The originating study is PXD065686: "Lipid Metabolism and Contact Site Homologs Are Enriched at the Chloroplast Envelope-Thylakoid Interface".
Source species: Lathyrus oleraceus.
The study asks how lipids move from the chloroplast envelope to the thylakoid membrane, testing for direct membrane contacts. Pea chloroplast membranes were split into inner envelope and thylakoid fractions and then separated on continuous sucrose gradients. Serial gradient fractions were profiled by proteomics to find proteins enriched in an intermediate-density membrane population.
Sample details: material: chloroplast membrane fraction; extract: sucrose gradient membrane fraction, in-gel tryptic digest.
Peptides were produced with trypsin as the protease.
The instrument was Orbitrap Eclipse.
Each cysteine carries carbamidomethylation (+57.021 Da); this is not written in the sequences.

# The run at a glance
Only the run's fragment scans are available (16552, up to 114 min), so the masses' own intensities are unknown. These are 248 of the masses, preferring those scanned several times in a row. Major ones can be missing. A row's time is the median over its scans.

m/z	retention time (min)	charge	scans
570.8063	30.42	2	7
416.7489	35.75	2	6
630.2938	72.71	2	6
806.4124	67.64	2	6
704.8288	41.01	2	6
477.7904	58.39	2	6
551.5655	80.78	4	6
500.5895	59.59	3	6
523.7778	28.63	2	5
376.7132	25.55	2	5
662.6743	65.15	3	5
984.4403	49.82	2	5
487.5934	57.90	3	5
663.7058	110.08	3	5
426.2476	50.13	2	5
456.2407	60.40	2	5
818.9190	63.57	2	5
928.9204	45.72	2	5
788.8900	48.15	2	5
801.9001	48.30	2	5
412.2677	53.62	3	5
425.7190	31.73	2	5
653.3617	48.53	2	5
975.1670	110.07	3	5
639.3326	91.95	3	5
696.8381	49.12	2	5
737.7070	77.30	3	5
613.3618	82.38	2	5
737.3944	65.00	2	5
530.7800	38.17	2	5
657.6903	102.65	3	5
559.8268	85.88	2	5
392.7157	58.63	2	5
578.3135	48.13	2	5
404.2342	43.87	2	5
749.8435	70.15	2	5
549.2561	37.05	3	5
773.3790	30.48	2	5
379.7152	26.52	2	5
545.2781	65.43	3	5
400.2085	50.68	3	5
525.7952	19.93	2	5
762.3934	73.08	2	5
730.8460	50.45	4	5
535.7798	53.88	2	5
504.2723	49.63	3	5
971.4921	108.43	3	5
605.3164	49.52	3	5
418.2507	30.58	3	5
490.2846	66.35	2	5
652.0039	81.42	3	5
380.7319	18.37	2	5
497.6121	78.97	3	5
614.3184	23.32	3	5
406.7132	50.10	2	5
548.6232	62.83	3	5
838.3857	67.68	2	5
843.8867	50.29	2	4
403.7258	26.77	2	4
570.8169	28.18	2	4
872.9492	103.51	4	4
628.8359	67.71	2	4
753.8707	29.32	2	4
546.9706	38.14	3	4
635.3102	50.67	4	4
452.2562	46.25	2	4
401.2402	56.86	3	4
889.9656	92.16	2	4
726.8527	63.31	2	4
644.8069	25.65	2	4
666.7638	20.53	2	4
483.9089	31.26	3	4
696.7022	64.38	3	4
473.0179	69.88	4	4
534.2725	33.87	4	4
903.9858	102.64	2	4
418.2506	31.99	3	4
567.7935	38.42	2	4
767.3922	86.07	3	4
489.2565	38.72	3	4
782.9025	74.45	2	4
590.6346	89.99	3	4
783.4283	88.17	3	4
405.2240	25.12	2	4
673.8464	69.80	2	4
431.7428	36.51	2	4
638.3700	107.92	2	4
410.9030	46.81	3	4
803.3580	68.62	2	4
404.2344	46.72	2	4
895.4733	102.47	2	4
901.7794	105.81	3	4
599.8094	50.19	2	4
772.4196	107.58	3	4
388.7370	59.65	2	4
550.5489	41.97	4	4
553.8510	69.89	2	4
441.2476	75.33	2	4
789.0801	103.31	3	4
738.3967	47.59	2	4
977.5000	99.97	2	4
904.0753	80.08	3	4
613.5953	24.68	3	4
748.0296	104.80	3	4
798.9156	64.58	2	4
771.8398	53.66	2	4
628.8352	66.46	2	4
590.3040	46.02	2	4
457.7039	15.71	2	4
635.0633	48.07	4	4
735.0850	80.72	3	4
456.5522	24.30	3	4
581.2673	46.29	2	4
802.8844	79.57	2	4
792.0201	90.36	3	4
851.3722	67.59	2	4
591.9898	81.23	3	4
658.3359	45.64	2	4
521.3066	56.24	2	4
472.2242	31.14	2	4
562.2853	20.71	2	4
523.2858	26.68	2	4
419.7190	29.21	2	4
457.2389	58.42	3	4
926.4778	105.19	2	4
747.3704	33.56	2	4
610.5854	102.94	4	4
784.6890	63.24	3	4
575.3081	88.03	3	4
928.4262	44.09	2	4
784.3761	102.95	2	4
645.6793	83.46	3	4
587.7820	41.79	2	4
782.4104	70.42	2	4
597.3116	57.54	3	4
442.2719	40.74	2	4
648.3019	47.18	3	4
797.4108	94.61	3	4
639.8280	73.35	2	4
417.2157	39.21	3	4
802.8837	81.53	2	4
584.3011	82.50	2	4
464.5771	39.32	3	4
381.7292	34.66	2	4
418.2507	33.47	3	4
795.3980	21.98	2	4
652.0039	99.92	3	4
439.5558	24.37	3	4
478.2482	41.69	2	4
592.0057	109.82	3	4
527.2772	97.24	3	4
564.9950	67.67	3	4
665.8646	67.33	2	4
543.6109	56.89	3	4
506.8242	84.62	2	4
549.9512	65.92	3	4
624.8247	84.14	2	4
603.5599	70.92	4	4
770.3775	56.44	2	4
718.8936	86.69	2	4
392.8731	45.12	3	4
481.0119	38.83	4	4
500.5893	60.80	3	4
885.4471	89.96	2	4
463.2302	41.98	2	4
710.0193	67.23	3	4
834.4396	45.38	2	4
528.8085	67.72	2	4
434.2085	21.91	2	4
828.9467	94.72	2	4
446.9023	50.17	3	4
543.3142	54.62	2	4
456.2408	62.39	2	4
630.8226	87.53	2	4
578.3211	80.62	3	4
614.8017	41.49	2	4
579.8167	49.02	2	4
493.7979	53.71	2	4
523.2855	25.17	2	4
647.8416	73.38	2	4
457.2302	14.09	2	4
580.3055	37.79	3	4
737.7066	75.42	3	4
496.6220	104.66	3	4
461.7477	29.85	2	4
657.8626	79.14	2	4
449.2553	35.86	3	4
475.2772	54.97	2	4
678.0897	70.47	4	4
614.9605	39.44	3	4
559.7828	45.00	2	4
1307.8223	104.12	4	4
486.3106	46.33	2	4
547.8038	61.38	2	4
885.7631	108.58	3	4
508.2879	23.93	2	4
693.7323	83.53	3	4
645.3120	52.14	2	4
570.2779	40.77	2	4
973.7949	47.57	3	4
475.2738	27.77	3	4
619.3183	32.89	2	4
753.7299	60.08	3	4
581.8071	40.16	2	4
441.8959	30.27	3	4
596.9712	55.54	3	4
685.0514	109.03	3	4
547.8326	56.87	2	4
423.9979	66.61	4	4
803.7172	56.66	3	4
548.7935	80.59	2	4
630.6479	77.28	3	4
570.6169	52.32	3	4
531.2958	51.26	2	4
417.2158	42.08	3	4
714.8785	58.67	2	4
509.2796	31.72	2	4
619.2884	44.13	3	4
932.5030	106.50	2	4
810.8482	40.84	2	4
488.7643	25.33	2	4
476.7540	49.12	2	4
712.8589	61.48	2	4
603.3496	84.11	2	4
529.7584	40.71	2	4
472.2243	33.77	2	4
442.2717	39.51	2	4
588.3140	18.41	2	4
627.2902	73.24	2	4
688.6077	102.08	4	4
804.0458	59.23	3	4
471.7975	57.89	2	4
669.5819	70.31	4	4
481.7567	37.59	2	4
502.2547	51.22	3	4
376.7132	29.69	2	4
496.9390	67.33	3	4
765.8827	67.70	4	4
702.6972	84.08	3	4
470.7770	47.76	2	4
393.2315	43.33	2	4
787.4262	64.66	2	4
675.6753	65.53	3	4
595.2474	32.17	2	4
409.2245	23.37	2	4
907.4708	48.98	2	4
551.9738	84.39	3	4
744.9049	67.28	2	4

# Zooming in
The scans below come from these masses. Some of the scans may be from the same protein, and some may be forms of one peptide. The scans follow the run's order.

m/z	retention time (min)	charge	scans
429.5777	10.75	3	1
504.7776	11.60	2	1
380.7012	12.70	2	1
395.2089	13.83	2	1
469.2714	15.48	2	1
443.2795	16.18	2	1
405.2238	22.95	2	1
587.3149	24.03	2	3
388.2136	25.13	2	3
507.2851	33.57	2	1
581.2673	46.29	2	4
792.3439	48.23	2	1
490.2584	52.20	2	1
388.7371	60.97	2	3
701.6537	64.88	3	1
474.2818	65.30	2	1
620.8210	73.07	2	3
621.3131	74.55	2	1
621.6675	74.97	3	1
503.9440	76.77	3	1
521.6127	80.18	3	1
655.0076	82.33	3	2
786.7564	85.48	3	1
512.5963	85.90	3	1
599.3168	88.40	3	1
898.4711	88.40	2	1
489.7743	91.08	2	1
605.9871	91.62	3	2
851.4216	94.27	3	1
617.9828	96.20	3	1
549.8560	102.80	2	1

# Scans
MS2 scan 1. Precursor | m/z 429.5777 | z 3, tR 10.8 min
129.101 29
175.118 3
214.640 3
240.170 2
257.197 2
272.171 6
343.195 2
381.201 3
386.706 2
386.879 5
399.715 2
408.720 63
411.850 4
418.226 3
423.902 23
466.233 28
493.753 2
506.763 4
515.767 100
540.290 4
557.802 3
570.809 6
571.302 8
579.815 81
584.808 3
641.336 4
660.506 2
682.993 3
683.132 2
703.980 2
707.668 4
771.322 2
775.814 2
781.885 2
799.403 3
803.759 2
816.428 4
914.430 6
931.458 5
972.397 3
Peak identities: 129.101: b_2(2+) | 175.118: y_1 | 214.640: y_3(2+) | 240.170: b_2-NH3 | 257.197: b_2 | 272.171: y_2 | 343.195: internal KVD | 386.879: y_10(3+) | 399.715: y_7-H2O(2+) | 408.720: y_7(2+) | 423.902: precursor-NH3(3+) | 466.233: y_8(2+) | 506.763: y_9-H2O(2+) | 515.767: y_9(2+) | 540.290: y_4-NH3 | 570.809: y_10-H2O(2+) | 571.302: y_10-NH3(2+) | 579.815: y_10(2+) | 641.336: y_5-NH3 | 799.403: y_7-NH3 | 816.428: y_7 | 914.430: y_8-NH3 | 931.458: y_8
Best hit: KKVDGTTERPR
Certainty: 99%

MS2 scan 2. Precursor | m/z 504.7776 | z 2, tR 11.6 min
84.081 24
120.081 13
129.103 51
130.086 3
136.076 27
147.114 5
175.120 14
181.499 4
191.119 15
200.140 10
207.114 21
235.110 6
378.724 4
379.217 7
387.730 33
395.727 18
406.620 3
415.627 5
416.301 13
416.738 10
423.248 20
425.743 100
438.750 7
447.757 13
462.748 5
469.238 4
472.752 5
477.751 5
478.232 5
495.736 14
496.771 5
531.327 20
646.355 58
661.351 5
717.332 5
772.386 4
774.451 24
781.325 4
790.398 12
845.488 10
Peak identities: 84.081: immonium K-NH3 | 136.076: immonium Y | 175.120: y_1 | 200.140: internal AK | 207.114: a_2 | 235.110: b_2 | 378.724: y_6-H2O(2+) | 379.217: y_6-NH3(2+) | 387.730: y_6(2+) | 416.301: y_3 | 423.248: y_7(2+) | 478.232: b_4 | 531.327: y_4 | 646.355: y_5 | 774.451: y_6 | 845.488: y_7
Best hit: YAKN(deam)DKLR
Certainty: 99%

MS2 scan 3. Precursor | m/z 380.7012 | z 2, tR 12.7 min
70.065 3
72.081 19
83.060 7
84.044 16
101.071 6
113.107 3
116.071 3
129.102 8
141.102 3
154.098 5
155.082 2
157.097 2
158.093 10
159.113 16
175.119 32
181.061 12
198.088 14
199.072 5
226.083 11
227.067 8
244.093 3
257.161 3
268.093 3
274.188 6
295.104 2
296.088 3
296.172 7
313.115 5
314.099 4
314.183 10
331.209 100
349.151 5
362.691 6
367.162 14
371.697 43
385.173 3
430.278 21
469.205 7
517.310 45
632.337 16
Peak identities: 72.081: immonium V | 84.044: immonium Q-NH3 | 101.071: a_1 | 129.102: internal VG-CO | 157.097: internal VG | 158.093: y_1-NH3 | 175.119: y_1 | 226.083: b_2-H2O | 227.067: b_2-NH3 | 244.093: b_2 | 257.161: y_2-NH3 | 274.188: y_2 | 313.115: b_3-H2O | 314.099: b_3-NH3 | 314.183: y_3-NH3 | 331.209: y_3 | 371.697: precursor-H2O(2+) | 430.278: y_4 | 469.205: b_5-H2O | 517.310: y_5 | 632.337: y_6
Best hit: QDSVGVR
Certainty: 99%

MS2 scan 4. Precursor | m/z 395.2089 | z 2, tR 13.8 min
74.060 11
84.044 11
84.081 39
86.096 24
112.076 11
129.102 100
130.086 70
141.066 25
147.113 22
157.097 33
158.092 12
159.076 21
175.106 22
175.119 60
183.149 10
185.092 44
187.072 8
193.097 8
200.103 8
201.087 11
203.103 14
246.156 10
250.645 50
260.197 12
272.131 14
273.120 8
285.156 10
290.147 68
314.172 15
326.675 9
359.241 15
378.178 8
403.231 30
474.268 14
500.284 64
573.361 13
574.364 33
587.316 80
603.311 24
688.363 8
Peak identities: 74.060: a_1 | 84.044: immonium E-H2O | 86.096: immonium L/I | 141.066: b_2-H2O | 158.092: y_1-NH3 | 159.076: b_2 | 175.119: y_1 | 273.120: y_2-NH3 | 290.147: y_2 | 403.231: y_3 | 688.363: y_6
Best hit: TGEVIDR
Certainty: 70%
Next best: TEIGVDR (5%); TGEQNLK (5%)
Different peptides fit this precursor.

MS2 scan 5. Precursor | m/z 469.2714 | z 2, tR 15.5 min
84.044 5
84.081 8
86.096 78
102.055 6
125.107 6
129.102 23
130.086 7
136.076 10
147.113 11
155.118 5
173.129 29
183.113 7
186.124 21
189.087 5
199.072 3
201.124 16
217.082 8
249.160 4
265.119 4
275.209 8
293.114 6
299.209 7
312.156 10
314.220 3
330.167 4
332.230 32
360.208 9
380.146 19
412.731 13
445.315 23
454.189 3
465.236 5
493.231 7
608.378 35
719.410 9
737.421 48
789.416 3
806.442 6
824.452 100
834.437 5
Peak identities: 84.044: immonium E-H2O | 84.081: immonium K-NH3 | 86.096: immonium L/I | 102.055: immonium E | 129.102: y_1-H2O | 130.086: y_1-NH3 | 136.076: immonium Y | 147.113: y_1 | 173.129: a_2 | 183.113: b_2-H2O | 186.124: internal GK | 189.087: internal SE-CO | 199.072: internal SE-H2O | 201.124: b_2 | 217.082: internal SE | 265.119: internal EY-CO | 275.209: y_2 | 293.114: internal EY | 299.209: internal IGK | 312.156: b_3-H2O | 314.220: y_3-H2O | 330.167: b_3 | 332.230: y_3 | 360.208: y_6-H2O(2+) | 380.146: internal SEY | 412.731: y_7(2+) | 445.315: y_4 | 465.236: a_4 | 493.231: b_4 | 608.378: y_5 | 719.410: y_6-H2O | 737.421: y_6 | 806.442: y_7-H2O | 824.452: y_7
Best hit: LSEYIGKK
Certainty: 99%

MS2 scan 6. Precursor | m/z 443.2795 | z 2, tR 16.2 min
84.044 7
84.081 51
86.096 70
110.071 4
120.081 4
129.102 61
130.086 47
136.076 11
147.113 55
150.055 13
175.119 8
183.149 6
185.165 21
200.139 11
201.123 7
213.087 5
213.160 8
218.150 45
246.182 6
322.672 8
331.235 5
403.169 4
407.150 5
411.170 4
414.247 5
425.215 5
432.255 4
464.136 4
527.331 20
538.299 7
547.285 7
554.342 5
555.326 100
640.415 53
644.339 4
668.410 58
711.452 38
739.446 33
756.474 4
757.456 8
Peak identities: 84.044: immonium E-H2O | 84.081: immonium K-NH3 | 86.096: immonium L/I | 129.102: y_1-H2O | 130.086: y_1-NH3 | 147.113: y_1 | 200.139: y_2-H2O | 201.123: y_2-NH3 | 218.150: y_2 | 331.235: y_3 | 425.215: b_4-NH3 | 527.331: a_5 | 538.299: b_5-NH3 | 555.326: b_5 | 640.415: a_6 | 668.410: b_6 | 711.452: a_7 | 739.446: b_7
Best hit: RVGEIIAK
Certainty: 90%

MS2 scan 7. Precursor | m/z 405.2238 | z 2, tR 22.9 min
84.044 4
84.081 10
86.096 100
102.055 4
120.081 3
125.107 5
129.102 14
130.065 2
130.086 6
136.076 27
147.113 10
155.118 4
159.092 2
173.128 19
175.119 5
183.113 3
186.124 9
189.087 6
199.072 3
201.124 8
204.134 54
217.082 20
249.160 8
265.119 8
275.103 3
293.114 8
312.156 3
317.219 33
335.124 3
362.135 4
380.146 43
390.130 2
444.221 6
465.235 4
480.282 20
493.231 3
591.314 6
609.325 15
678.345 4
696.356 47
Relative to scan 5, the neutral mass is about 128.10 Da lighter. Recurring here: scan 5's b_2, b_4 and y_1. Moved by the same mass: scan 5's y_3 to 204.134 (y_2 here), y_4 to 317.219 (y_3 here), y_5 to 480.282 (y_4 here), y_6 to 609.325 (y_5 here), y_7 to 696.356 (y_6 here).
Peak identities: 84.044: immonium E-H2O | 84.081: immonium K-NH3 | 86.096: immonium L/I | 102.055: immonium E | 129.102: y_1-H2O | 130.086: y_1-NH3 | 136.076: immonium Y | 147.113: y_1 | 173.128: a_2 | 183.113: b_2-H2O | 186.124: y_2-H2O | 189.087: internal SE-CO | 199.072: internal SE-H2O | 201.124: b_2 | 204.134: y_2 | 217.082: internal SE | 265.119: internal EY-CO | 275.103: internal EY-H2O | 293.114: internal EY | 312.156: b_3-H2O | 317.219: y_3 | 362.135: internal SEY-H2O | 380.146: internal SEY | 465.235: a_4 | 480.282: y_4 | 493.231: b_4 | 591.314: y_5-H2O | 609.325: y_5 | 678.345: y_6-H2O | 696.356: y_6
Best hit: LSEYIGK
Certainty: 99%

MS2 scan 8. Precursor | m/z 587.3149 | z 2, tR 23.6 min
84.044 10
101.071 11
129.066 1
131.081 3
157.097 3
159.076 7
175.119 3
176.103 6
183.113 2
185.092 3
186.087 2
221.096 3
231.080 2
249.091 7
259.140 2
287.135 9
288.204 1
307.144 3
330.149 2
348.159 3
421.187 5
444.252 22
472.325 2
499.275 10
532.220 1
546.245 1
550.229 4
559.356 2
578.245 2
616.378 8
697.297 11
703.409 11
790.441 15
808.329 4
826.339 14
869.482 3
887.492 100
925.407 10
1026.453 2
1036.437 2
Peak identities: 84.044: immonium Q-NH3 | 101.071: immonium Q | 131.081: a_2 | 157.097: internal PS-CO | 159.076: b_2 | 175.119: y_1 | 185.092: internal PS | 186.087: internal GQ | 259.140: a_3 | 287.135: b_3 | 288.204: y_2 | 444.252: y_9(2+) | 472.325: y_4 | 499.275: y_10-H2O(2+) | 559.356: y_5 | 616.378: y_6 | 703.409: y_7 | 790.441: y_8 | 869.482: y_9-H2O | 887.492: y_9
Best hit: TGQPSSGSALIR
Certainty: 99%
Probably mixed in: M(ox)TVEFENCK (2+), giving 249.091: b_2 | 307.144: y_2 | 348.159: b_3 | 421.187: y_3 | 550.229: y_4 | 697.297: y_5 | 826.339: y_6 | 925.407: y_7 | 1026.453: y_8

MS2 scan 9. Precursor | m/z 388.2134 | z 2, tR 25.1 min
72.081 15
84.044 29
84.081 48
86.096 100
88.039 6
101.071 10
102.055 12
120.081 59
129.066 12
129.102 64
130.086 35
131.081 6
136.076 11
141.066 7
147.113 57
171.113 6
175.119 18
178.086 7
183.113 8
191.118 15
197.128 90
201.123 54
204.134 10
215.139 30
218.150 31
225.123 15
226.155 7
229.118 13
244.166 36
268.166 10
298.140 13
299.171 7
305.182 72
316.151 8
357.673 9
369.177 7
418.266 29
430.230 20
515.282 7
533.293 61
Peak identities: 84.044: immonium E-H2O | 84.081: immonium K-NH3 | 86.096: immonium L/I | 88.039: immonium D | 102.055: a_1 | 129.102: y_1-H2O | 130.086: y_1-NH3 | 147.113: y_1 | 201.123: y_2-NH3 | 215.139: a_2 | 218.150: y_2 | 225.123: b_2-H2O | 229.118: internal LD | 298.140: internal DLS-H2O | 305.182: y_3 | 316.151: internal DLS | 418.266: y_4 | 515.282: y_5-H2O | 533.293: y_5
Best hit: ELDLSAK
Certainty: 99%

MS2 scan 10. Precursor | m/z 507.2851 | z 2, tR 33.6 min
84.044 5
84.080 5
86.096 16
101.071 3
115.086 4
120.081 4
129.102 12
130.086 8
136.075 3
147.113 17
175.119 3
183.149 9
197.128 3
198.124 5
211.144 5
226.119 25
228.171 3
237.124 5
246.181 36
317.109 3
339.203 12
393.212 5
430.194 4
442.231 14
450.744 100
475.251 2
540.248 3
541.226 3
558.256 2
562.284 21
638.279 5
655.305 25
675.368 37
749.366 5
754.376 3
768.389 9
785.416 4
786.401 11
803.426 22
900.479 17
Peak identities: 84.044: immonium Q-NH3 | 84.080: immonium K-NH3 | 86.096: immonium L/I | 101.071: immonium Q | 129.102: y_1-H2O | 130.086: y_1-NH3 | 147.113: y_1 | 183.149: a_2 | 198.124: internal PQ-CO | 211.144: b_2 | 226.119: internal PQ | 228.171: y_2-H2O | 246.181: y_2 | 317.109: internal SND | 339.203: b_3 | 393.212: y_7-H2O(2+) | 430.194: internal ISND | 442.231: y_8-NH3(2+) | 450.744: y_8(2+) | 475.251: y_4 | 562.284: y_5 | 655.305: internal PQISND | 675.368: y_6 | 768.389: b_7 | 785.416: y_7-H2O | 786.401: y_7-NH3 | 803.426: y_7 | 900.479: y_8
Best hit: IPQISNDVK
Certainty: 99%

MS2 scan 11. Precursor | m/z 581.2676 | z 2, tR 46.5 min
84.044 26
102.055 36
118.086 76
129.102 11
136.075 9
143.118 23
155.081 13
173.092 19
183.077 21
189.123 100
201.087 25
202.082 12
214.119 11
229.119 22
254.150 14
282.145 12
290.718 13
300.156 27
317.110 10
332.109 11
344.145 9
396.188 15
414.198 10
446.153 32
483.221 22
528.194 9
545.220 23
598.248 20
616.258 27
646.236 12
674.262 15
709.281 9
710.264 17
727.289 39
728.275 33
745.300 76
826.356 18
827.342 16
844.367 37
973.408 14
Peak identities: 84.044: immonium E-H2O | 102.055: a_1 | 118.086: y_1 | 173.092: a_2 | 183.077: b_2-H2O | 189.123: y_2 | 201.087: b_2 | 202.082: internal NS | 214.119: internal VN | 229.119: internal EV | 282.145: b_3-H2O | 300.156: b_3 | 317.110: internal NSD | 332.109: internal SDE | 344.145: internal DEV | 396.188: b_4-H2O | 414.198: b_4 | 446.153: internal NSDE | 483.221: b_5-H2O | 598.248: b_6-H2O | 616.258: b_6 | 727.289: b_7-H2O | 728.275: b_7-NH3 | 745.300: b_7 | 826.356: b_8-H2O | 827.342: b_8-NH3 | 844.367: b_8 | 973.408: b_9
Best hit: EAVNSDEVEAV
Certainty: 99%

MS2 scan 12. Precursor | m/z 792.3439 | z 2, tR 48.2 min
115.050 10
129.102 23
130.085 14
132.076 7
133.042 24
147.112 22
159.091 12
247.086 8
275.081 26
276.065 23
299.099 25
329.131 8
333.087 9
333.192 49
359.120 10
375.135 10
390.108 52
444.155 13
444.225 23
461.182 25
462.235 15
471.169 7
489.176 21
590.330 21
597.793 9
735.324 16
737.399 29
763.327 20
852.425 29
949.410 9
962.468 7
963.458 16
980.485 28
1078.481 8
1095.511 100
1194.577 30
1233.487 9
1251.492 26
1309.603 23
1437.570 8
Peak identities: 115.050: b_2 | 129.102: y_1-H2O | 130.085: y_1-NH3 | 133.042: immonium C(cam) | 147.112: y_1 | 159.091: immonium W | 247.086: a_3 | 275.081: b_3 | 276.065: internal CD | 333.087: internal GCD | 333.192: y_2 | 359.120: internal DQD | 375.135: internal CDV | 390.108: b_4 | 444.225: y_3-H2O | 461.182: a_5 | 462.235: y_3 | 471.169: b_5-H2O | 489.176: b_5 | 590.330: y_4 | 597.793: y_9(2+) | 735.324: y_11(2+) | 737.399: y_5 | 852.425: y_6 | 962.468: y_7-H2O | 963.458: y_7-NH3 | 980.485: y_7 | 1078.481: y_8-NH3 | 1095.511: y_8 | 1194.577: y_9 | 1233.487: b_11-H2O | 1251.492: b_11 | 1309.603: y_10 | 1437.570: b_12
Best hit: GGCDVDQDFKEWK
Certainty: 99%

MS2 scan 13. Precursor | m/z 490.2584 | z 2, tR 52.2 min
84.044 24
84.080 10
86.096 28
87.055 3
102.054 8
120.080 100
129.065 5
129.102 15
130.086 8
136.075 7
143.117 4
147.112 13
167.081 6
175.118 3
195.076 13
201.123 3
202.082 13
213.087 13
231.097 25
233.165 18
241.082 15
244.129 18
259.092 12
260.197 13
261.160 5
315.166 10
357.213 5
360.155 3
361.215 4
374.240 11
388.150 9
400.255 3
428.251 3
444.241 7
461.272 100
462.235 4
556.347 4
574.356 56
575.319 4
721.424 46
Peak identities: 84.044: immonium E-H2O | 84.080: immonium K-NH3 | 86.096: immonium L/I | 87.055: immonium N | 102.054: a_1 | 120.080: immonium F | 129.102: y_1-H2O | 130.086: y_1-NH3 | 147.112: y_1 | 201.123: internal LS | 202.082: internal SN | 231.097: a_2 | 233.165: internal FL-CO | 241.082: b_2-H2O | 259.092: b_2 | 260.197: y_2 | 261.160: internal FL | 315.166: internal LSN | 357.213: y_3-NH3 | 361.215: y_6(2+) | 374.240: y_3 | 388.150: b_3-H2O | 428.251: internal LSNL | 444.241: y_4-NH3 | 461.272: y_4 | 462.235: internal FLSN | 556.347: y_5-H2O | 574.356: y_5 | 721.424: y_6
Best hit: EEFLSNLK
Certainty: 99%

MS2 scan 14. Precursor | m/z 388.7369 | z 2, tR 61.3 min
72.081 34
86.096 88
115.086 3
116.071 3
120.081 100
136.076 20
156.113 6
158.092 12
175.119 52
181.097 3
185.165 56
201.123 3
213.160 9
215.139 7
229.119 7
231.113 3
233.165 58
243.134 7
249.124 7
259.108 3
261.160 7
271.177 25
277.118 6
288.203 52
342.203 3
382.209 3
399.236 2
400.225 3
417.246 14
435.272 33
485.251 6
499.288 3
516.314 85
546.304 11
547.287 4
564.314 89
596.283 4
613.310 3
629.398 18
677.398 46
Peak identities: nothing assigned
Best hit: not identified

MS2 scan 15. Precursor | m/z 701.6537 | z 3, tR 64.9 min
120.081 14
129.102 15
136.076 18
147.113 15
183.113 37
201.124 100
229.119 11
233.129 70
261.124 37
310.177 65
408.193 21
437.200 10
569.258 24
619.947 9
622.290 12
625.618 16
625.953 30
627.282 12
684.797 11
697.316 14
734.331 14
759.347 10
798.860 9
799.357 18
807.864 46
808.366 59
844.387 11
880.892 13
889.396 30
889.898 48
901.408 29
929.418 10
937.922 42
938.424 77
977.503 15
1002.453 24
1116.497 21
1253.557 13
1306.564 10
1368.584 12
Peak identities: 120.081: immonium F | 129.102: y_1-H2O | 136.076: immonium Y | 147.113: y_1 | 201.124: a_2 | 229.119: b_2 | 233.129: internal PY-CO | 261.124: internal PY | 310.177: y_2 | 408.193: internal PYF | 569.258: y_5 | 622.290: internal PYFVD | 625.618: y_16(3+) | 625.953: y_16(3+) isotope | 627.282: y_11(2+) | 684.797: y_12(2+) | 697.316: y_6 | 734.331: y_13(2+) | 759.347: b_13-NH3(2+) | 798.860: y_14-H2O(2+) | 799.357: y_14-NH3(2+) | 807.864: y_14(2+) | 808.366: y_14(2+) isotope | 844.387: y_7 | 889.396: y_15(2+) | 889.898: y_15(2+) isotope | 901.408: y_8 | 937.922: y_16(2+) | 938.424: y_16(2+) isotope | 1002.453: y_9 | 1116.497: y_10 | 1253.557: y_11 | 1368.584: y_12
Best hit: EVPYFVDHNTGFQSGDYK
Certainty: 99%

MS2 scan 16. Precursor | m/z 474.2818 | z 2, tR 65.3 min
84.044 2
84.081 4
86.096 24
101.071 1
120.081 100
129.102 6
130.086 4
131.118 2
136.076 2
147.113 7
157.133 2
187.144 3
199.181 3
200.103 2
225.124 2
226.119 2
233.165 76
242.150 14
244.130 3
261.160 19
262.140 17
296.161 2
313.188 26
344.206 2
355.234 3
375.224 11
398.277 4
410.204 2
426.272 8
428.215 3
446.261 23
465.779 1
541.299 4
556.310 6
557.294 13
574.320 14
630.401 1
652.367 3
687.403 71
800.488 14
Peak identities: 84.044: immonium Q-NH3 | 84.081: immonium K-NH3 | 86.096: immonium L/I | 101.071: immonium Q | 120.081: immonium F | 129.102: y_1-H2O | 130.086: y_1-NH3 | 147.113: y_1 | 200.103: internal QA | 233.165: a_2 | 242.150: internal LQ | 244.130: y_2-H2O | 261.160: b_2 | 262.140: y_2 | 313.188: internal LQA | 344.206: y_6(2+) | 355.234: internal LLQ | 375.224: y_3 | 426.272: internal LLQA | 428.215: internal QAID | 446.261: y_4 | 556.310: b_5-NH3 | 557.294: y_5-NH3 | 574.320: y_5 | 687.403: y_6 | 800.488: y_7
Best hit: FLLQAIDK
Certainty: 99%

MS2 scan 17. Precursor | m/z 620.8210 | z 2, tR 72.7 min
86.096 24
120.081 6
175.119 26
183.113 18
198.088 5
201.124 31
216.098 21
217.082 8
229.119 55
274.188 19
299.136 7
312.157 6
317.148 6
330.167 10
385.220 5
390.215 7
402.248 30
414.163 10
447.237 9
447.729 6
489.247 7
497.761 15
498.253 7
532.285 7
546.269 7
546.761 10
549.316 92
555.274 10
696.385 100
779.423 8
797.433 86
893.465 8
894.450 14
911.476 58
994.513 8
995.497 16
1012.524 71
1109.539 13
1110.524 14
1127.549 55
Peak identities: 86.096: immonium L/I | 120.081: immonium F | 175.119: y_1 | 198.088: internal TN-H2O | 201.124: a_2 | 216.098: internal TN | 217.082: internal DT | 229.119: b_2 | 274.188: y_2 | 299.136: internal TNT-H2O | 312.157: b_3-H2O | 317.148: internal TNT | 330.167: b_3 | 385.220: y_3-NH3 | 390.215: y_6-H2O(2+) | 402.248: y_3 | 447.237: y_7-H2O(2+) | 447.729: y_7-NH3(2+) | 497.761: y_8-H2O(2+) | 498.253: y_8-NH3(2+) | 532.285: y_4-NH3 | 549.316: y_4 | 555.274: y_9-H2O(2+) | 696.385: y_5 | 779.423: y_6-H2O | 797.433: y_6 | 893.465: y_7-H2O | 894.450: y_7-NH3 | 911.476: y_7 | 994.513: y_8-H2O | 995.497: y_8-NH3 | 1012.524: y_8 | 1109.539: y_9-H2O | 1110.524: y_9-NH3 | 1127.549: y_9
Best hit: IDTNTFFQVR
Certainty: 99%

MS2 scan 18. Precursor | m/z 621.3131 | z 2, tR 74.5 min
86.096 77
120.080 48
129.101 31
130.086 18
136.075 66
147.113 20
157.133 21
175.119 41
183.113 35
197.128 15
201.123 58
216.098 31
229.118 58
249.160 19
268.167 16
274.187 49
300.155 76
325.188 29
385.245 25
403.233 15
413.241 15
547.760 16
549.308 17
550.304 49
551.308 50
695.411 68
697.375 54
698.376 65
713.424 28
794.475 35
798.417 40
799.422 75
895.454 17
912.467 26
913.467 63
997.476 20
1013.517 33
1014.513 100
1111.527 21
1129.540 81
Against scan 17, the neutral mass is about 0.98 Da heavier. Recurring here: that scan's b_2, y_1 and y_2. Moved by the same mass: scan 17's y_3 to 403.233, y_4 to 550.304, y_5 to 697.375, y_6 to 798.417, y_7 to 912.467.
Peak identities: 86.096: immonium L/I | 120.080: immonium F | 175.119: y_1 | 201.123: a_2 | 229.118: b_2 | 274.187: y_2 | 403.233: y_3 | 550.304: y_4 | 697.375: y_5 | 798.417: y_6 | 895.454: y_7-NH3 | 912.467: y_7 | 1013.517: y_8 | 1111.527: y_9-NH3
Best hit: IDTNTFFQ(deam)VR
Certainty: 99%

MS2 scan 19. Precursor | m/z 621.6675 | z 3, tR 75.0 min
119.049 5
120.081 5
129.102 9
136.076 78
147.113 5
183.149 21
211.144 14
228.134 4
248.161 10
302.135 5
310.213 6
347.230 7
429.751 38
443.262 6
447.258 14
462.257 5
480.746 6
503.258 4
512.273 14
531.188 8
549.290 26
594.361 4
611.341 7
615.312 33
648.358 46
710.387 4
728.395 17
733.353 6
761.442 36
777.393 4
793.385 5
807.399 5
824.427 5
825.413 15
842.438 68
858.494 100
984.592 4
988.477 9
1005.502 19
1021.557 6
Peak identities: 129.102: y_1-H2O | 136.076: immonium Y | 147.113: y_1 | 183.149: internal PL-CO | 211.144: internal PL | 228.134: internal LN | 248.161: y_2 | 302.135: internal VSD | 310.213: internal PLV | 347.230: y_3 | 429.751: y_8(2+) | 443.262: b_5 | 462.257: y_4 | 503.258: b_10(2+) | 512.273: internal PLVSD | 549.290: y_5 | 611.341: internal PLVSDV | 615.312: b_7 | 648.358: y_6 | 710.387: b_8-H2O | 728.395: b_8 | 761.442: y_7 | 824.427: y_16(2+) | 825.413: b_9-NH3 | 842.438: b_9 | 858.494: y_8 | 988.477: b_10-NH3 | 1005.502: b_10 | 1021.557: y_9
Best hit: KSGGLGDLNYPLVSDVTK
Certainty: 99%

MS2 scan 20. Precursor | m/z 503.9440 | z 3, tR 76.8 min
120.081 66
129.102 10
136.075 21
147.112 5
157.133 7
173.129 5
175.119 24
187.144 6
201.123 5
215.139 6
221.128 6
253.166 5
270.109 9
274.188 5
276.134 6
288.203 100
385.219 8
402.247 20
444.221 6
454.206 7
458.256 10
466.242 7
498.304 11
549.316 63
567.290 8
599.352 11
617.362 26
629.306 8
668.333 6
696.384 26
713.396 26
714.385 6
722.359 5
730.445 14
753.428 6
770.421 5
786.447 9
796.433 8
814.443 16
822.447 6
Relative to scan 17, the neutral mass is about 269.18 Da heavier. Recurring here: scan 17's y_1, y_2, y_3, y_4 and y_5. Shifted by that mass: scan 17's b_2 to 498.304 (b_4 here), b_3 to 599.352 (b_5 here).
Peak identities: 120.081: immonium F | 175.119: y_1 | 253.166: b_2-NH3 | 274.188: y_2 | 276.134: internal FQ | 385.219: y_3-NH3 | 402.247: y_3 | 498.304: b_4 | 549.316: y_4 | 599.352: b_5 | 696.384: y_5 | 713.396: b_6 | 786.447: a_7 | 796.433: b_7-H2O | 814.443: b_7
Best hit: LRIDTNTFFQVR
Certainty: 99%

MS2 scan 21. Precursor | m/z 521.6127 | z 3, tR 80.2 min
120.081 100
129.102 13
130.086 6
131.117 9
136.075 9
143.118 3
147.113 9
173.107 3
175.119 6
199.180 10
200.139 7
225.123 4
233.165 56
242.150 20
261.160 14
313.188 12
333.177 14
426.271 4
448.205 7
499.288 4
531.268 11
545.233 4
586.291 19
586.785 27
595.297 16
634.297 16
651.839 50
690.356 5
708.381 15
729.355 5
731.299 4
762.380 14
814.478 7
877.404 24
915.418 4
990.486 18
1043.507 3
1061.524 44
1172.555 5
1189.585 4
Relative to scan 16, the neutral mass is about 615.27 Da heavier. Recurring here: scan 16's b_2 and y_1. Shifted by that mass, divided by the ion's charge: scan 16's y_2 to 877.404 (y_7 here), y_3 to 990.486 (y_8 here), y_4 to 1061.524 (y_9 here), y_5 to 1189.585 (y_10 here), y_6(2+) to 651.839 (y_11(2+) here).
Peak identities: 120.081: immonium F | 129.102: y_1-H2O | 130.086: y_1-NH3 | 147.113: y_1 | 233.165: a_2 | 242.150: internal LQ | 261.160: b_2 | 313.188: internal LQA | 333.177: y_3 | 426.271: internal LLQA | 448.205: y_4 | 531.268: y_9(2+) | 545.233: internal DKWD | 586.291: y_10-H2O(2+) | 586.785: y_10-NH3(2+) | 595.297: y_10(2+) | 651.839: y_11(2+) | 708.381: y_12(2+) | 762.380: y_6 | 877.404: y_7 | 990.486: y_8 | 1043.507: y_9-H2O | 1061.524: y_9 | 1172.555: y_10-NH3 | 1189.585: y_10
Best hit: FLLQAIDKWDGEK
Certainty: 99%

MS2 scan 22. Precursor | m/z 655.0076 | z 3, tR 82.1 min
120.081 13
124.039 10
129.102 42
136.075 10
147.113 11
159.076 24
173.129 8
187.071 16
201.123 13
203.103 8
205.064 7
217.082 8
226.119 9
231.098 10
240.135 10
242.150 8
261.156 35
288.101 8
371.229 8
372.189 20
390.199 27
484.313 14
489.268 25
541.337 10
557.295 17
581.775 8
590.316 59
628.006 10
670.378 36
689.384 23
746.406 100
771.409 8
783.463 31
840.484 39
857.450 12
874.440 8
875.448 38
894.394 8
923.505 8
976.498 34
Peak identities: 129.102: y_1-H2O | 147.113: y_1 | 159.076: a_2 | 173.129: internal VT-CO | 187.071: b_2 | 201.123: internal VT | 203.103: internal TE-CO | 205.064: internal GM(ox) | 231.098: internal TE | 261.156: y_2 | 371.229: internal LKE | 372.189: y_3-H2O | 390.199: y_3 | 484.313: internal LKEL | 489.268: y_4 | 557.295: b_5 | 581.775: y_11-H2O(2+) | 590.316: y_5 | 670.378: b_6 | 689.384: y_6 | 746.406: y_7 | 783.463: b_7 | 840.484: b_8 | 875.448: y_8 | 976.498: y_9
Best hit: DALKELLGM(ox)TEGVTVENK
Certainty: 99%

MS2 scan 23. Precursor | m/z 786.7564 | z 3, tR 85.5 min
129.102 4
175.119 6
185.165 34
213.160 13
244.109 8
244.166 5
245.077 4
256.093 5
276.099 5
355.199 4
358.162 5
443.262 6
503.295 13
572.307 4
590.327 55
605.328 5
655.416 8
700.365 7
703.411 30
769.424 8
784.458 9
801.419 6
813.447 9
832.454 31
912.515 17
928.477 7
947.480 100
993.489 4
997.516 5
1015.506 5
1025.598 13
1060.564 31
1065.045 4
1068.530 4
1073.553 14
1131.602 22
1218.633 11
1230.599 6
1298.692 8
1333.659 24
Peak identities: 175.119: y_1 | 185.165: a_2 | 213.160: b_2 | 245.077: internal DE | 358.162: internal IDE | 443.262: internal LSNK | 503.295: y_4 | 590.327: y_5 | 605.328: b_11-H2O(2+) | 655.416: b_6 | 703.411: y_6 | 784.458: b_7 | 832.454: y_7 | 912.515: b_8 | 947.480: y_8 | 1025.598: b_9 | 1060.564: y_9 | 1065.045: y_19-NH3(2+) | 1073.553: y_19(2+) | 1131.602: y_10 | 1218.633: y_11 | 1298.692: b_12 | 1333.659: y_12
Best hit: VLSNKIEQLN(deam)SAIDEISSQLR
Certainty: 99%

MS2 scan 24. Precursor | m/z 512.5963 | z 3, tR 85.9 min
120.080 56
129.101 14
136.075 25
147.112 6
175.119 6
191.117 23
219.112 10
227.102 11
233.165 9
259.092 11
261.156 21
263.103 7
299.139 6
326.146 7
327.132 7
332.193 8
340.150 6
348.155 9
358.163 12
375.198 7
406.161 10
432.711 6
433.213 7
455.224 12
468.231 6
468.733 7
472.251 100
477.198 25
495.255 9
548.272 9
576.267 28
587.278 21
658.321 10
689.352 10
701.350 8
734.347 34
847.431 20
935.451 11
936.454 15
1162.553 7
Peak identities: 120.080: immonium F | 129.101: y_1-H2O | 147.112: y_1 | 191.117: a_2 | 219.112: b_2 | 259.092: internal EE | 261.156: y_2 | 263.103: internal FD | 326.146: internal PNN | 327.132: internal DPN | 340.150: internal EEV-H2O | 348.155: b_3 | 358.163: internal EEV | 375.198: y_3 | 406.161: internal FEE | 455.224: y_4-NH3 | 472.251: y_4 | 477.198: b_4 | 548.272: a_5 | 576.267: b_5 | 587.278: y_5 | 689.352: b_6 | 734.347: y_6 | 847.431: y_7
Best hit: AFEEVILFDPNNK
Certainty: 99%

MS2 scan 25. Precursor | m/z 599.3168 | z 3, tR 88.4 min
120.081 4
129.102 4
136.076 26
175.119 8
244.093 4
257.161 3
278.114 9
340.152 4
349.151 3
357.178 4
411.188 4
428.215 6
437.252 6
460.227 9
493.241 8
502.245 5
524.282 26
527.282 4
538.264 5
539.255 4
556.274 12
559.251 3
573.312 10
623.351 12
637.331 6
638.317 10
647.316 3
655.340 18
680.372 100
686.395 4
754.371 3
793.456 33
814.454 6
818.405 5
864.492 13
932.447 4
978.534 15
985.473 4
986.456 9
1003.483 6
Peak identities: 136.076: immonium Y | 175.119: y_1 | 244.093: b_2 | 257.161: y_2-NH3 | 278.114: internal YN | 340.152: b_3-NH3 | 349.151: internal YNA | 357.178: b_3 | 411.188: b_4-NH3 | 428.215: b_4 | 437.252: y_3 | 524.282: y_4 | 538.264: b_5-H2O | 556.274: b_5 | 623.351: y_5 | 637.331: b_6-H2O | 638.317: b_6-NH3 | 655.340: b_6 | 680.372: y_6 | 793.456: y_7 | 818.405: b_7 | 864.492: y_8 | 932.447: b_8 | 978.534: y_9 | 985.473: b_9-H2O | 986.456: b_9-NH3 | 1003.483: b_9
Best hit: QDLAQVYNALGVSYVR
Certainty: 99%

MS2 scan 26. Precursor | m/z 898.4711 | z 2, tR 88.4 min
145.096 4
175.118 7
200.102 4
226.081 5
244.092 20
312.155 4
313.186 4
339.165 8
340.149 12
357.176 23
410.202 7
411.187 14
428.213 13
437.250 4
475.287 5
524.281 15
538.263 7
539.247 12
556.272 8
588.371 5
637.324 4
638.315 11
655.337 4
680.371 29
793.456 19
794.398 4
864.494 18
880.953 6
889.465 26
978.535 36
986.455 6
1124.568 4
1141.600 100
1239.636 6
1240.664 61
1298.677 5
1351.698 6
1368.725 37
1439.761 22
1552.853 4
The same neutral mass as scan 25, in a different charge state and at about the same time. The peaks in common include scan 25's b_6, y_1, y_3, y_4, y_6, y_7, y_8 and y_9.
Peak identities: 175.118: y_1 | 200.102: internal AQ | 226.081: b_2-H2O | 244.092: b_2 | 313.186: internal LAQ | 339.165: b_3-H2O | 340.149: b_3-NH3 | 357.176: b_3 | 410.202: b_4-H2O | 411.187: b_4-NH3 | 428.213: b_4 | 437.250: y_3 | 524.281: y_4 | 538.263: b_5-H2O | 539.247: b_5-NH3 | 556.272: b_5 | 637.324: b_6-H2O | 638.315: b_6-NH3 | 655.337: b_6 | 680.371: y_6 | 793.456: y_7 | 864.494: y_8 | 889.465: precursor-H2O(2+) | 978.535: y_9 | 986.455: b_9-NH3 | 1124.568: y_10-NH3 | 1141.600: y_10 | 1240.664: y_11 | 1351.698: y_12-NH3 | 1368.725: y_12 | 1439.761: y_13 | 1552.853: y_14
Best hit: QDLAQVYNALGVSYVR
Certainty: 99%

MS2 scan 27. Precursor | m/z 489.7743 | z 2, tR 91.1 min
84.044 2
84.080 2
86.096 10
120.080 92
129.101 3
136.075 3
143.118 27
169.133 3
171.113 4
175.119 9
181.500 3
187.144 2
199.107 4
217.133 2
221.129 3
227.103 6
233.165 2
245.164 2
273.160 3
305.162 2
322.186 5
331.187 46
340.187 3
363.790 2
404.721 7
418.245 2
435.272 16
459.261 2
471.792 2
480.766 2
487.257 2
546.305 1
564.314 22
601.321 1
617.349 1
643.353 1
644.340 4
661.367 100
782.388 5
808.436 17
Peak identities: 84.044: immonium E-H2O | 86.096: immonium L/I | 120.080: immonium F | 143.118: a_2 | 171.113: b_2 | 175.119: y_1 | 199.107: internal PE-CO | 227.103: internal PE | 305.162: y_2-NH3 | 322.186: y_2 | 331.187: y_5(2+) | 340.187: internal PEL | 404.721: y_6(2+) | 418.245: y_3-NH3 | 435.272: y_3 | 480.766: precursor-H2O(2+) | 487.257: internal LFPE | 546.305: y_4-H2O | 564.314: y_4 | 643.353: y_5-H2O | 644.340: y_5-NH3 | 661.367: y_5 | 808.436: y_6
Best hit: GLFPELFR
Certainty: 99%

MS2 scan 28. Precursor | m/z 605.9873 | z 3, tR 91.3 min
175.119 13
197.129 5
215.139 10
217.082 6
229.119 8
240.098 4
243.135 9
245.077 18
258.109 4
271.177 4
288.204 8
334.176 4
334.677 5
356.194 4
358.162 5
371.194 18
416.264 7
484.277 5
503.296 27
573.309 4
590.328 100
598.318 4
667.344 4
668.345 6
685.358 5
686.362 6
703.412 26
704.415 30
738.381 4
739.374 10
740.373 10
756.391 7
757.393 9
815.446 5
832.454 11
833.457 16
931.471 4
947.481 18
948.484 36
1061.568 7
Relative to scan 23, the neutral mass is about 542.31 Da lighter. The peaks in common include that scan's y_1, y_4, y_5, y_6, y_7 and y_8. Moved by the same mass: that scan's b_12 to 756.391 (b_7 here).
Peak identities: 175.119: y_1 | 215.139: a_2 | 217.082: internal DE-CO | 229.119: internal ID | 240.098: internal EQ-H2O | 243.135: b_2 | 245.077: internal DE | 258.109: internal EQ | 271.177: y_2-NH3 | 288.204: y_2 | 356.194: internal QLN | 358.162: internal IDE | 371.194: b_3 | 416.264: y_3 | 484.277: b_4 | 503.296: y_4 | 590.328: y_5 | 598.318: b_5 | 667.344: b_6-H2O | 685.358: b_6 | 703.412: y_6 | 738.381: b_7-H2O | 756.391: b_7 | 832.454: y_7 | 947.481: y_8
Best hit: IEQLNSAIDEISSQLR
Certainty: 99%

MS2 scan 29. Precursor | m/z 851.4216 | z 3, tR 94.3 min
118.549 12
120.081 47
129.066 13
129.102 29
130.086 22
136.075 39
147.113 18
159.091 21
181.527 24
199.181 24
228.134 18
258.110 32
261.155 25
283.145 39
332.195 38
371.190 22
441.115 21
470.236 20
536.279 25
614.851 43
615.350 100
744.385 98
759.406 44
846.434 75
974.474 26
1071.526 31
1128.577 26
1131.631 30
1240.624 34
Peak identities: 129.066: b_2 | 129.102: y_1-H2O | 130.086: y_1-NH3 | 136.075: immonium Y | 147.113: y_1 | 159.091: immonium W | 228.134: internal LN | 258.110: b_3 | 261.155: y_2 | 332.195: y_3 | 371.190: b_4 | 536.279: y_11(2+) | 615.350: y_6 | 759.406: y_8 | 846.434: y_9 | 974.474: y_10 | 1071.526: y_11 | 1128.577: y_12
Best hit: GAELLNYLYWSNGPQSGSPSVANK
Certainty: 99%

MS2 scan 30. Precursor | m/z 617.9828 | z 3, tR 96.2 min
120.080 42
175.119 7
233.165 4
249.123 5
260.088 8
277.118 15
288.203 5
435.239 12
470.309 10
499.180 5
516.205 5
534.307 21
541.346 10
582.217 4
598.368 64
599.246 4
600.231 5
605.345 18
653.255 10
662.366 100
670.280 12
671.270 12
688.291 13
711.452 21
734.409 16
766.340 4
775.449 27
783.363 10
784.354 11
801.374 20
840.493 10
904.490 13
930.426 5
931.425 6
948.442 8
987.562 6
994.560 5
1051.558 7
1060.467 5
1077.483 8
Peak identities: 120.080: immonium F | 175.119: y_1 | 249.123: internal FE-CO | 260.088: b_3 | 277.118: internal FE | 288.203: y_2 | 435.239: y_3 | 470.309: y_4-CH4SO | 499.180: b_6-NH3 | 516.205: b_6 | 534.307: y_4 | 541.346: y_5-CH4SO | 598.368: y_6-CH4SO | 599.246: b_7-H2O | 600.231: b_7-NH3 | 605.345: y_5 | 662.366: y_6 | 670.280: b_8-H2O | 671.270: b_8-NH3 | 688.291: b_8 | 711.452: y_7-CH4SO | 775.449: y_7 | 783.363: b_9-H2O | 784.354: b_9-NH3 | 801.374: b_9 | 840.493: y_8-CH4SO | 904.490: y_8 | 930.426: b_10-H2O | 931.425: b_10-H2O isotope | 948.442: b_10 | 987.562: y_9-CH4SO | 1051.558: y_9 | 1060.467: b_11-NH3 | 1077.483: b_11
Best hit: SGDANATALFELGAVM(ox)LR
Certainty: 99%

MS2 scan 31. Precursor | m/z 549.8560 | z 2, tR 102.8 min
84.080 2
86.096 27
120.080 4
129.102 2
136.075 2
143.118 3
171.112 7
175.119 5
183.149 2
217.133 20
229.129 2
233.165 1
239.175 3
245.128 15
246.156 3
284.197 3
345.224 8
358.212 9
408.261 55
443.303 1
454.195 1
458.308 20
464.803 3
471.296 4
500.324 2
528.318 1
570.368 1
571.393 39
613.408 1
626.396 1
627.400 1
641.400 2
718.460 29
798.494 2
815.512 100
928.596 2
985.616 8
Peak identities: 86.096: immonium L/I | 120.080: immonium F | 143.118: a_2 | 171.112: b_2 | 175.119: y_1 | 217.133: internal PF-CO | 229.129: y_2-NH3 | 245.128: internal PF | 246.156: y_2 | 284.197: b_3 | 345.224: y_3 | 358.212: internal LPF | 408.261: y_7(2+) | 458.308: y_4 | 464.803: y_8(2+) | 471.296: internal LPFL | 500.324: a_5 | 528.318: b_5 | 570.368: internal PFLLV | 571.393: y_5 | 613.408: a_6 | 641.400: b_6 | 718.460: y_6 | 798.494: y_7-NH3 | 815.512: y_7 | 928.596: y_8 | 985.616: y_9
Best hit: LGLPFLLVAR
Certainty: 99%

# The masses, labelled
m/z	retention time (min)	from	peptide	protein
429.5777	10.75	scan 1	KKVDGTTERPR	Large ribosomal subunit protein uL18c (A0A9D5BBD9)
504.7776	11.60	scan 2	YAKN(deam)DKLR	OEP21
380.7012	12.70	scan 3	QDSVGVR	OEP21
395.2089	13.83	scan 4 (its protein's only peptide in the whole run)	TGEVIDR (uncertain)	Cullin-3A (A0A9D4XGJ4), if the peptide is right (rests on one peptide)
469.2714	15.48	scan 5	LSEYIGKK	thioredoxin-dependent peroxiredoxin (A0A9D4XUG1)
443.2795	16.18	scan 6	RVGEIIAK	Large ribosomal subunit protein uL18c (A0A9D5BBD9)
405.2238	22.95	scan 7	LSEYIGK	thioredoxin-dependent peroxiredoxin (A0A9D4XUG1)
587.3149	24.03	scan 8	TGQPSSGSALIR	OEP21
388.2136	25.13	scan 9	ELDLSAK	Tetratricopeptide repeat domain-containing protein pyg7 (A0A9D5A6Y0)
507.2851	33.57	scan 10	IPQISNDVK	Mechanosensitive ion channel MscS domain-containing protein (A0A9D4XK46)
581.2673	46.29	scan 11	EAVNSDEVEAV	a variant or close relative of glyceraldehyde-3-phosphate dehydrogenase (NADP(+)) (phosphorylating) (A0A9D4WKT7)
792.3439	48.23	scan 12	GGCDVDQDFKEWK	OEP21
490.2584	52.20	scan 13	EEFLSNLK	Protein LOW PSII ACCUMULATION 1, chloroplastic (A0A9D4W6R8)
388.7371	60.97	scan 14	no label	-
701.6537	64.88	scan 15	EVPYFVDHNTGFQSGDYK	GST N-terminal domain-containing protein (A0A9D5B978)
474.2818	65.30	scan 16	FLLQAIDK	Tetratricopeptide repeat domain-containing protein pyg7 (A0A9D5A6Y0)
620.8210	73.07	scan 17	IDTNTFFQVR	OEP21
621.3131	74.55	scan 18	IDTNTFFQ(deam)VR	OEP21
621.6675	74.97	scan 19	KSGGLGDLNYPLVSDVTK	thioredoxin-dependent peroxiredoxin (A0A9D4XUG1)
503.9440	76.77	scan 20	LRIDTNTFFQVR	OEP21
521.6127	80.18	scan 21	FLLQAIDKWDGEK	Tetratricopeptide repeat domain-containing protein pyg7 (A0A9D5A6Y0)
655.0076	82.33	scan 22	DALKELLGM(ox)TEGVTVENK	Tetratricopeptide repeat domain-containing protein pyg7 (A0A9D5A6Y0)
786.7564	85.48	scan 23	VLSNKIEQLN(deam)SAIDEISSQLR	glyceraldehyde-3-phosphate dehydrogenase (NADP(+)) (phosphorylating) (A0A9D4WKT7)
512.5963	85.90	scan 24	AFEEVILFDPNNK	Tetratricopeptide repeat domain-containing protein pyg7 (A0A9D5A6Y0)
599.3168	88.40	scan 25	QDLAQVYNALGVSYVR	Tetratricopeptide repeat domain-containing protein pyg7 (A0A9D5A6Y0)
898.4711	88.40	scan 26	QDLAQVYNALGVSYVR	Tetratricopeptide repeat domain-containing protein pyg7 (A0A9D5A6Y0)
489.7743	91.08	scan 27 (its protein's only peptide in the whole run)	GLFPELFR	Pentatricopeptide repeat-containing protein (A0A9D5APR3) (rests on one peptide)
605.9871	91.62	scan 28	IEQLNSAIDEISSQLR	glyceraldehyde-3-phosphate dehydrogenase (NADP(+)) (phosphorylating) (A0A9D4WKT7)
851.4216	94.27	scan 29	GAELLNYLYWSNGPQSGSPSVANK	Uncharacterized protein (A0A9D5ANP0)
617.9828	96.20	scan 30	SGDANATALFELGAVM(ox)LR	Tetratricopeptide repeat domain-containing protein pyg7 (A0A9D5A6Y0)
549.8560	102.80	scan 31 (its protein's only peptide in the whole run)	LGLPFLLVAR	Sodium-dependent phosphate transport protein 1 (A0A9D5AK93) (rests on one peptide)

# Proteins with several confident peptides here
- Scans 1 and 6: 2 peptides of Large ribosomal subunit protein uL18c (KIW84_010377, A0A9D5BBD9). These scans cover residues 60-70 and 120-127 of its 164 residues.
- Scans 2, 3, 8, 12, 17, 18 and 20: 6 peptides of Outer envelope pore protein 21, chloroplastic (OEP21, Q9SM57). These scans cover residues 22-33, 40-51, 70-84 and 107-119 of its 177 residues.
- Scans 5, 7 and 19: 3 peptides of thioredoxin-dependent peroxiredoxin (KIW84_031243, A0A9D4XUG1). These scans cover residues 95-102 and 158-175 of its 264 residues.
- Scans 9, 16, 21, 22, 24, 25, 26 and 30: 7 peptides of Tetratricopeptide repeat domain-containing protein pyg7 (KIW84_065046, A0A9D5A6Y0). These scans cover residues 170-176, 184-201, 211-239, 283-295 and 302-319 of its 319 residues.
- Scans 11, 23 and 28: 3 peptides of glyceraldehyde-3-phosphate dehydrogenase (NADP(+)) (phosphorylating) (KIW84_050286, A0A9D4WKT7) or of its close relatives.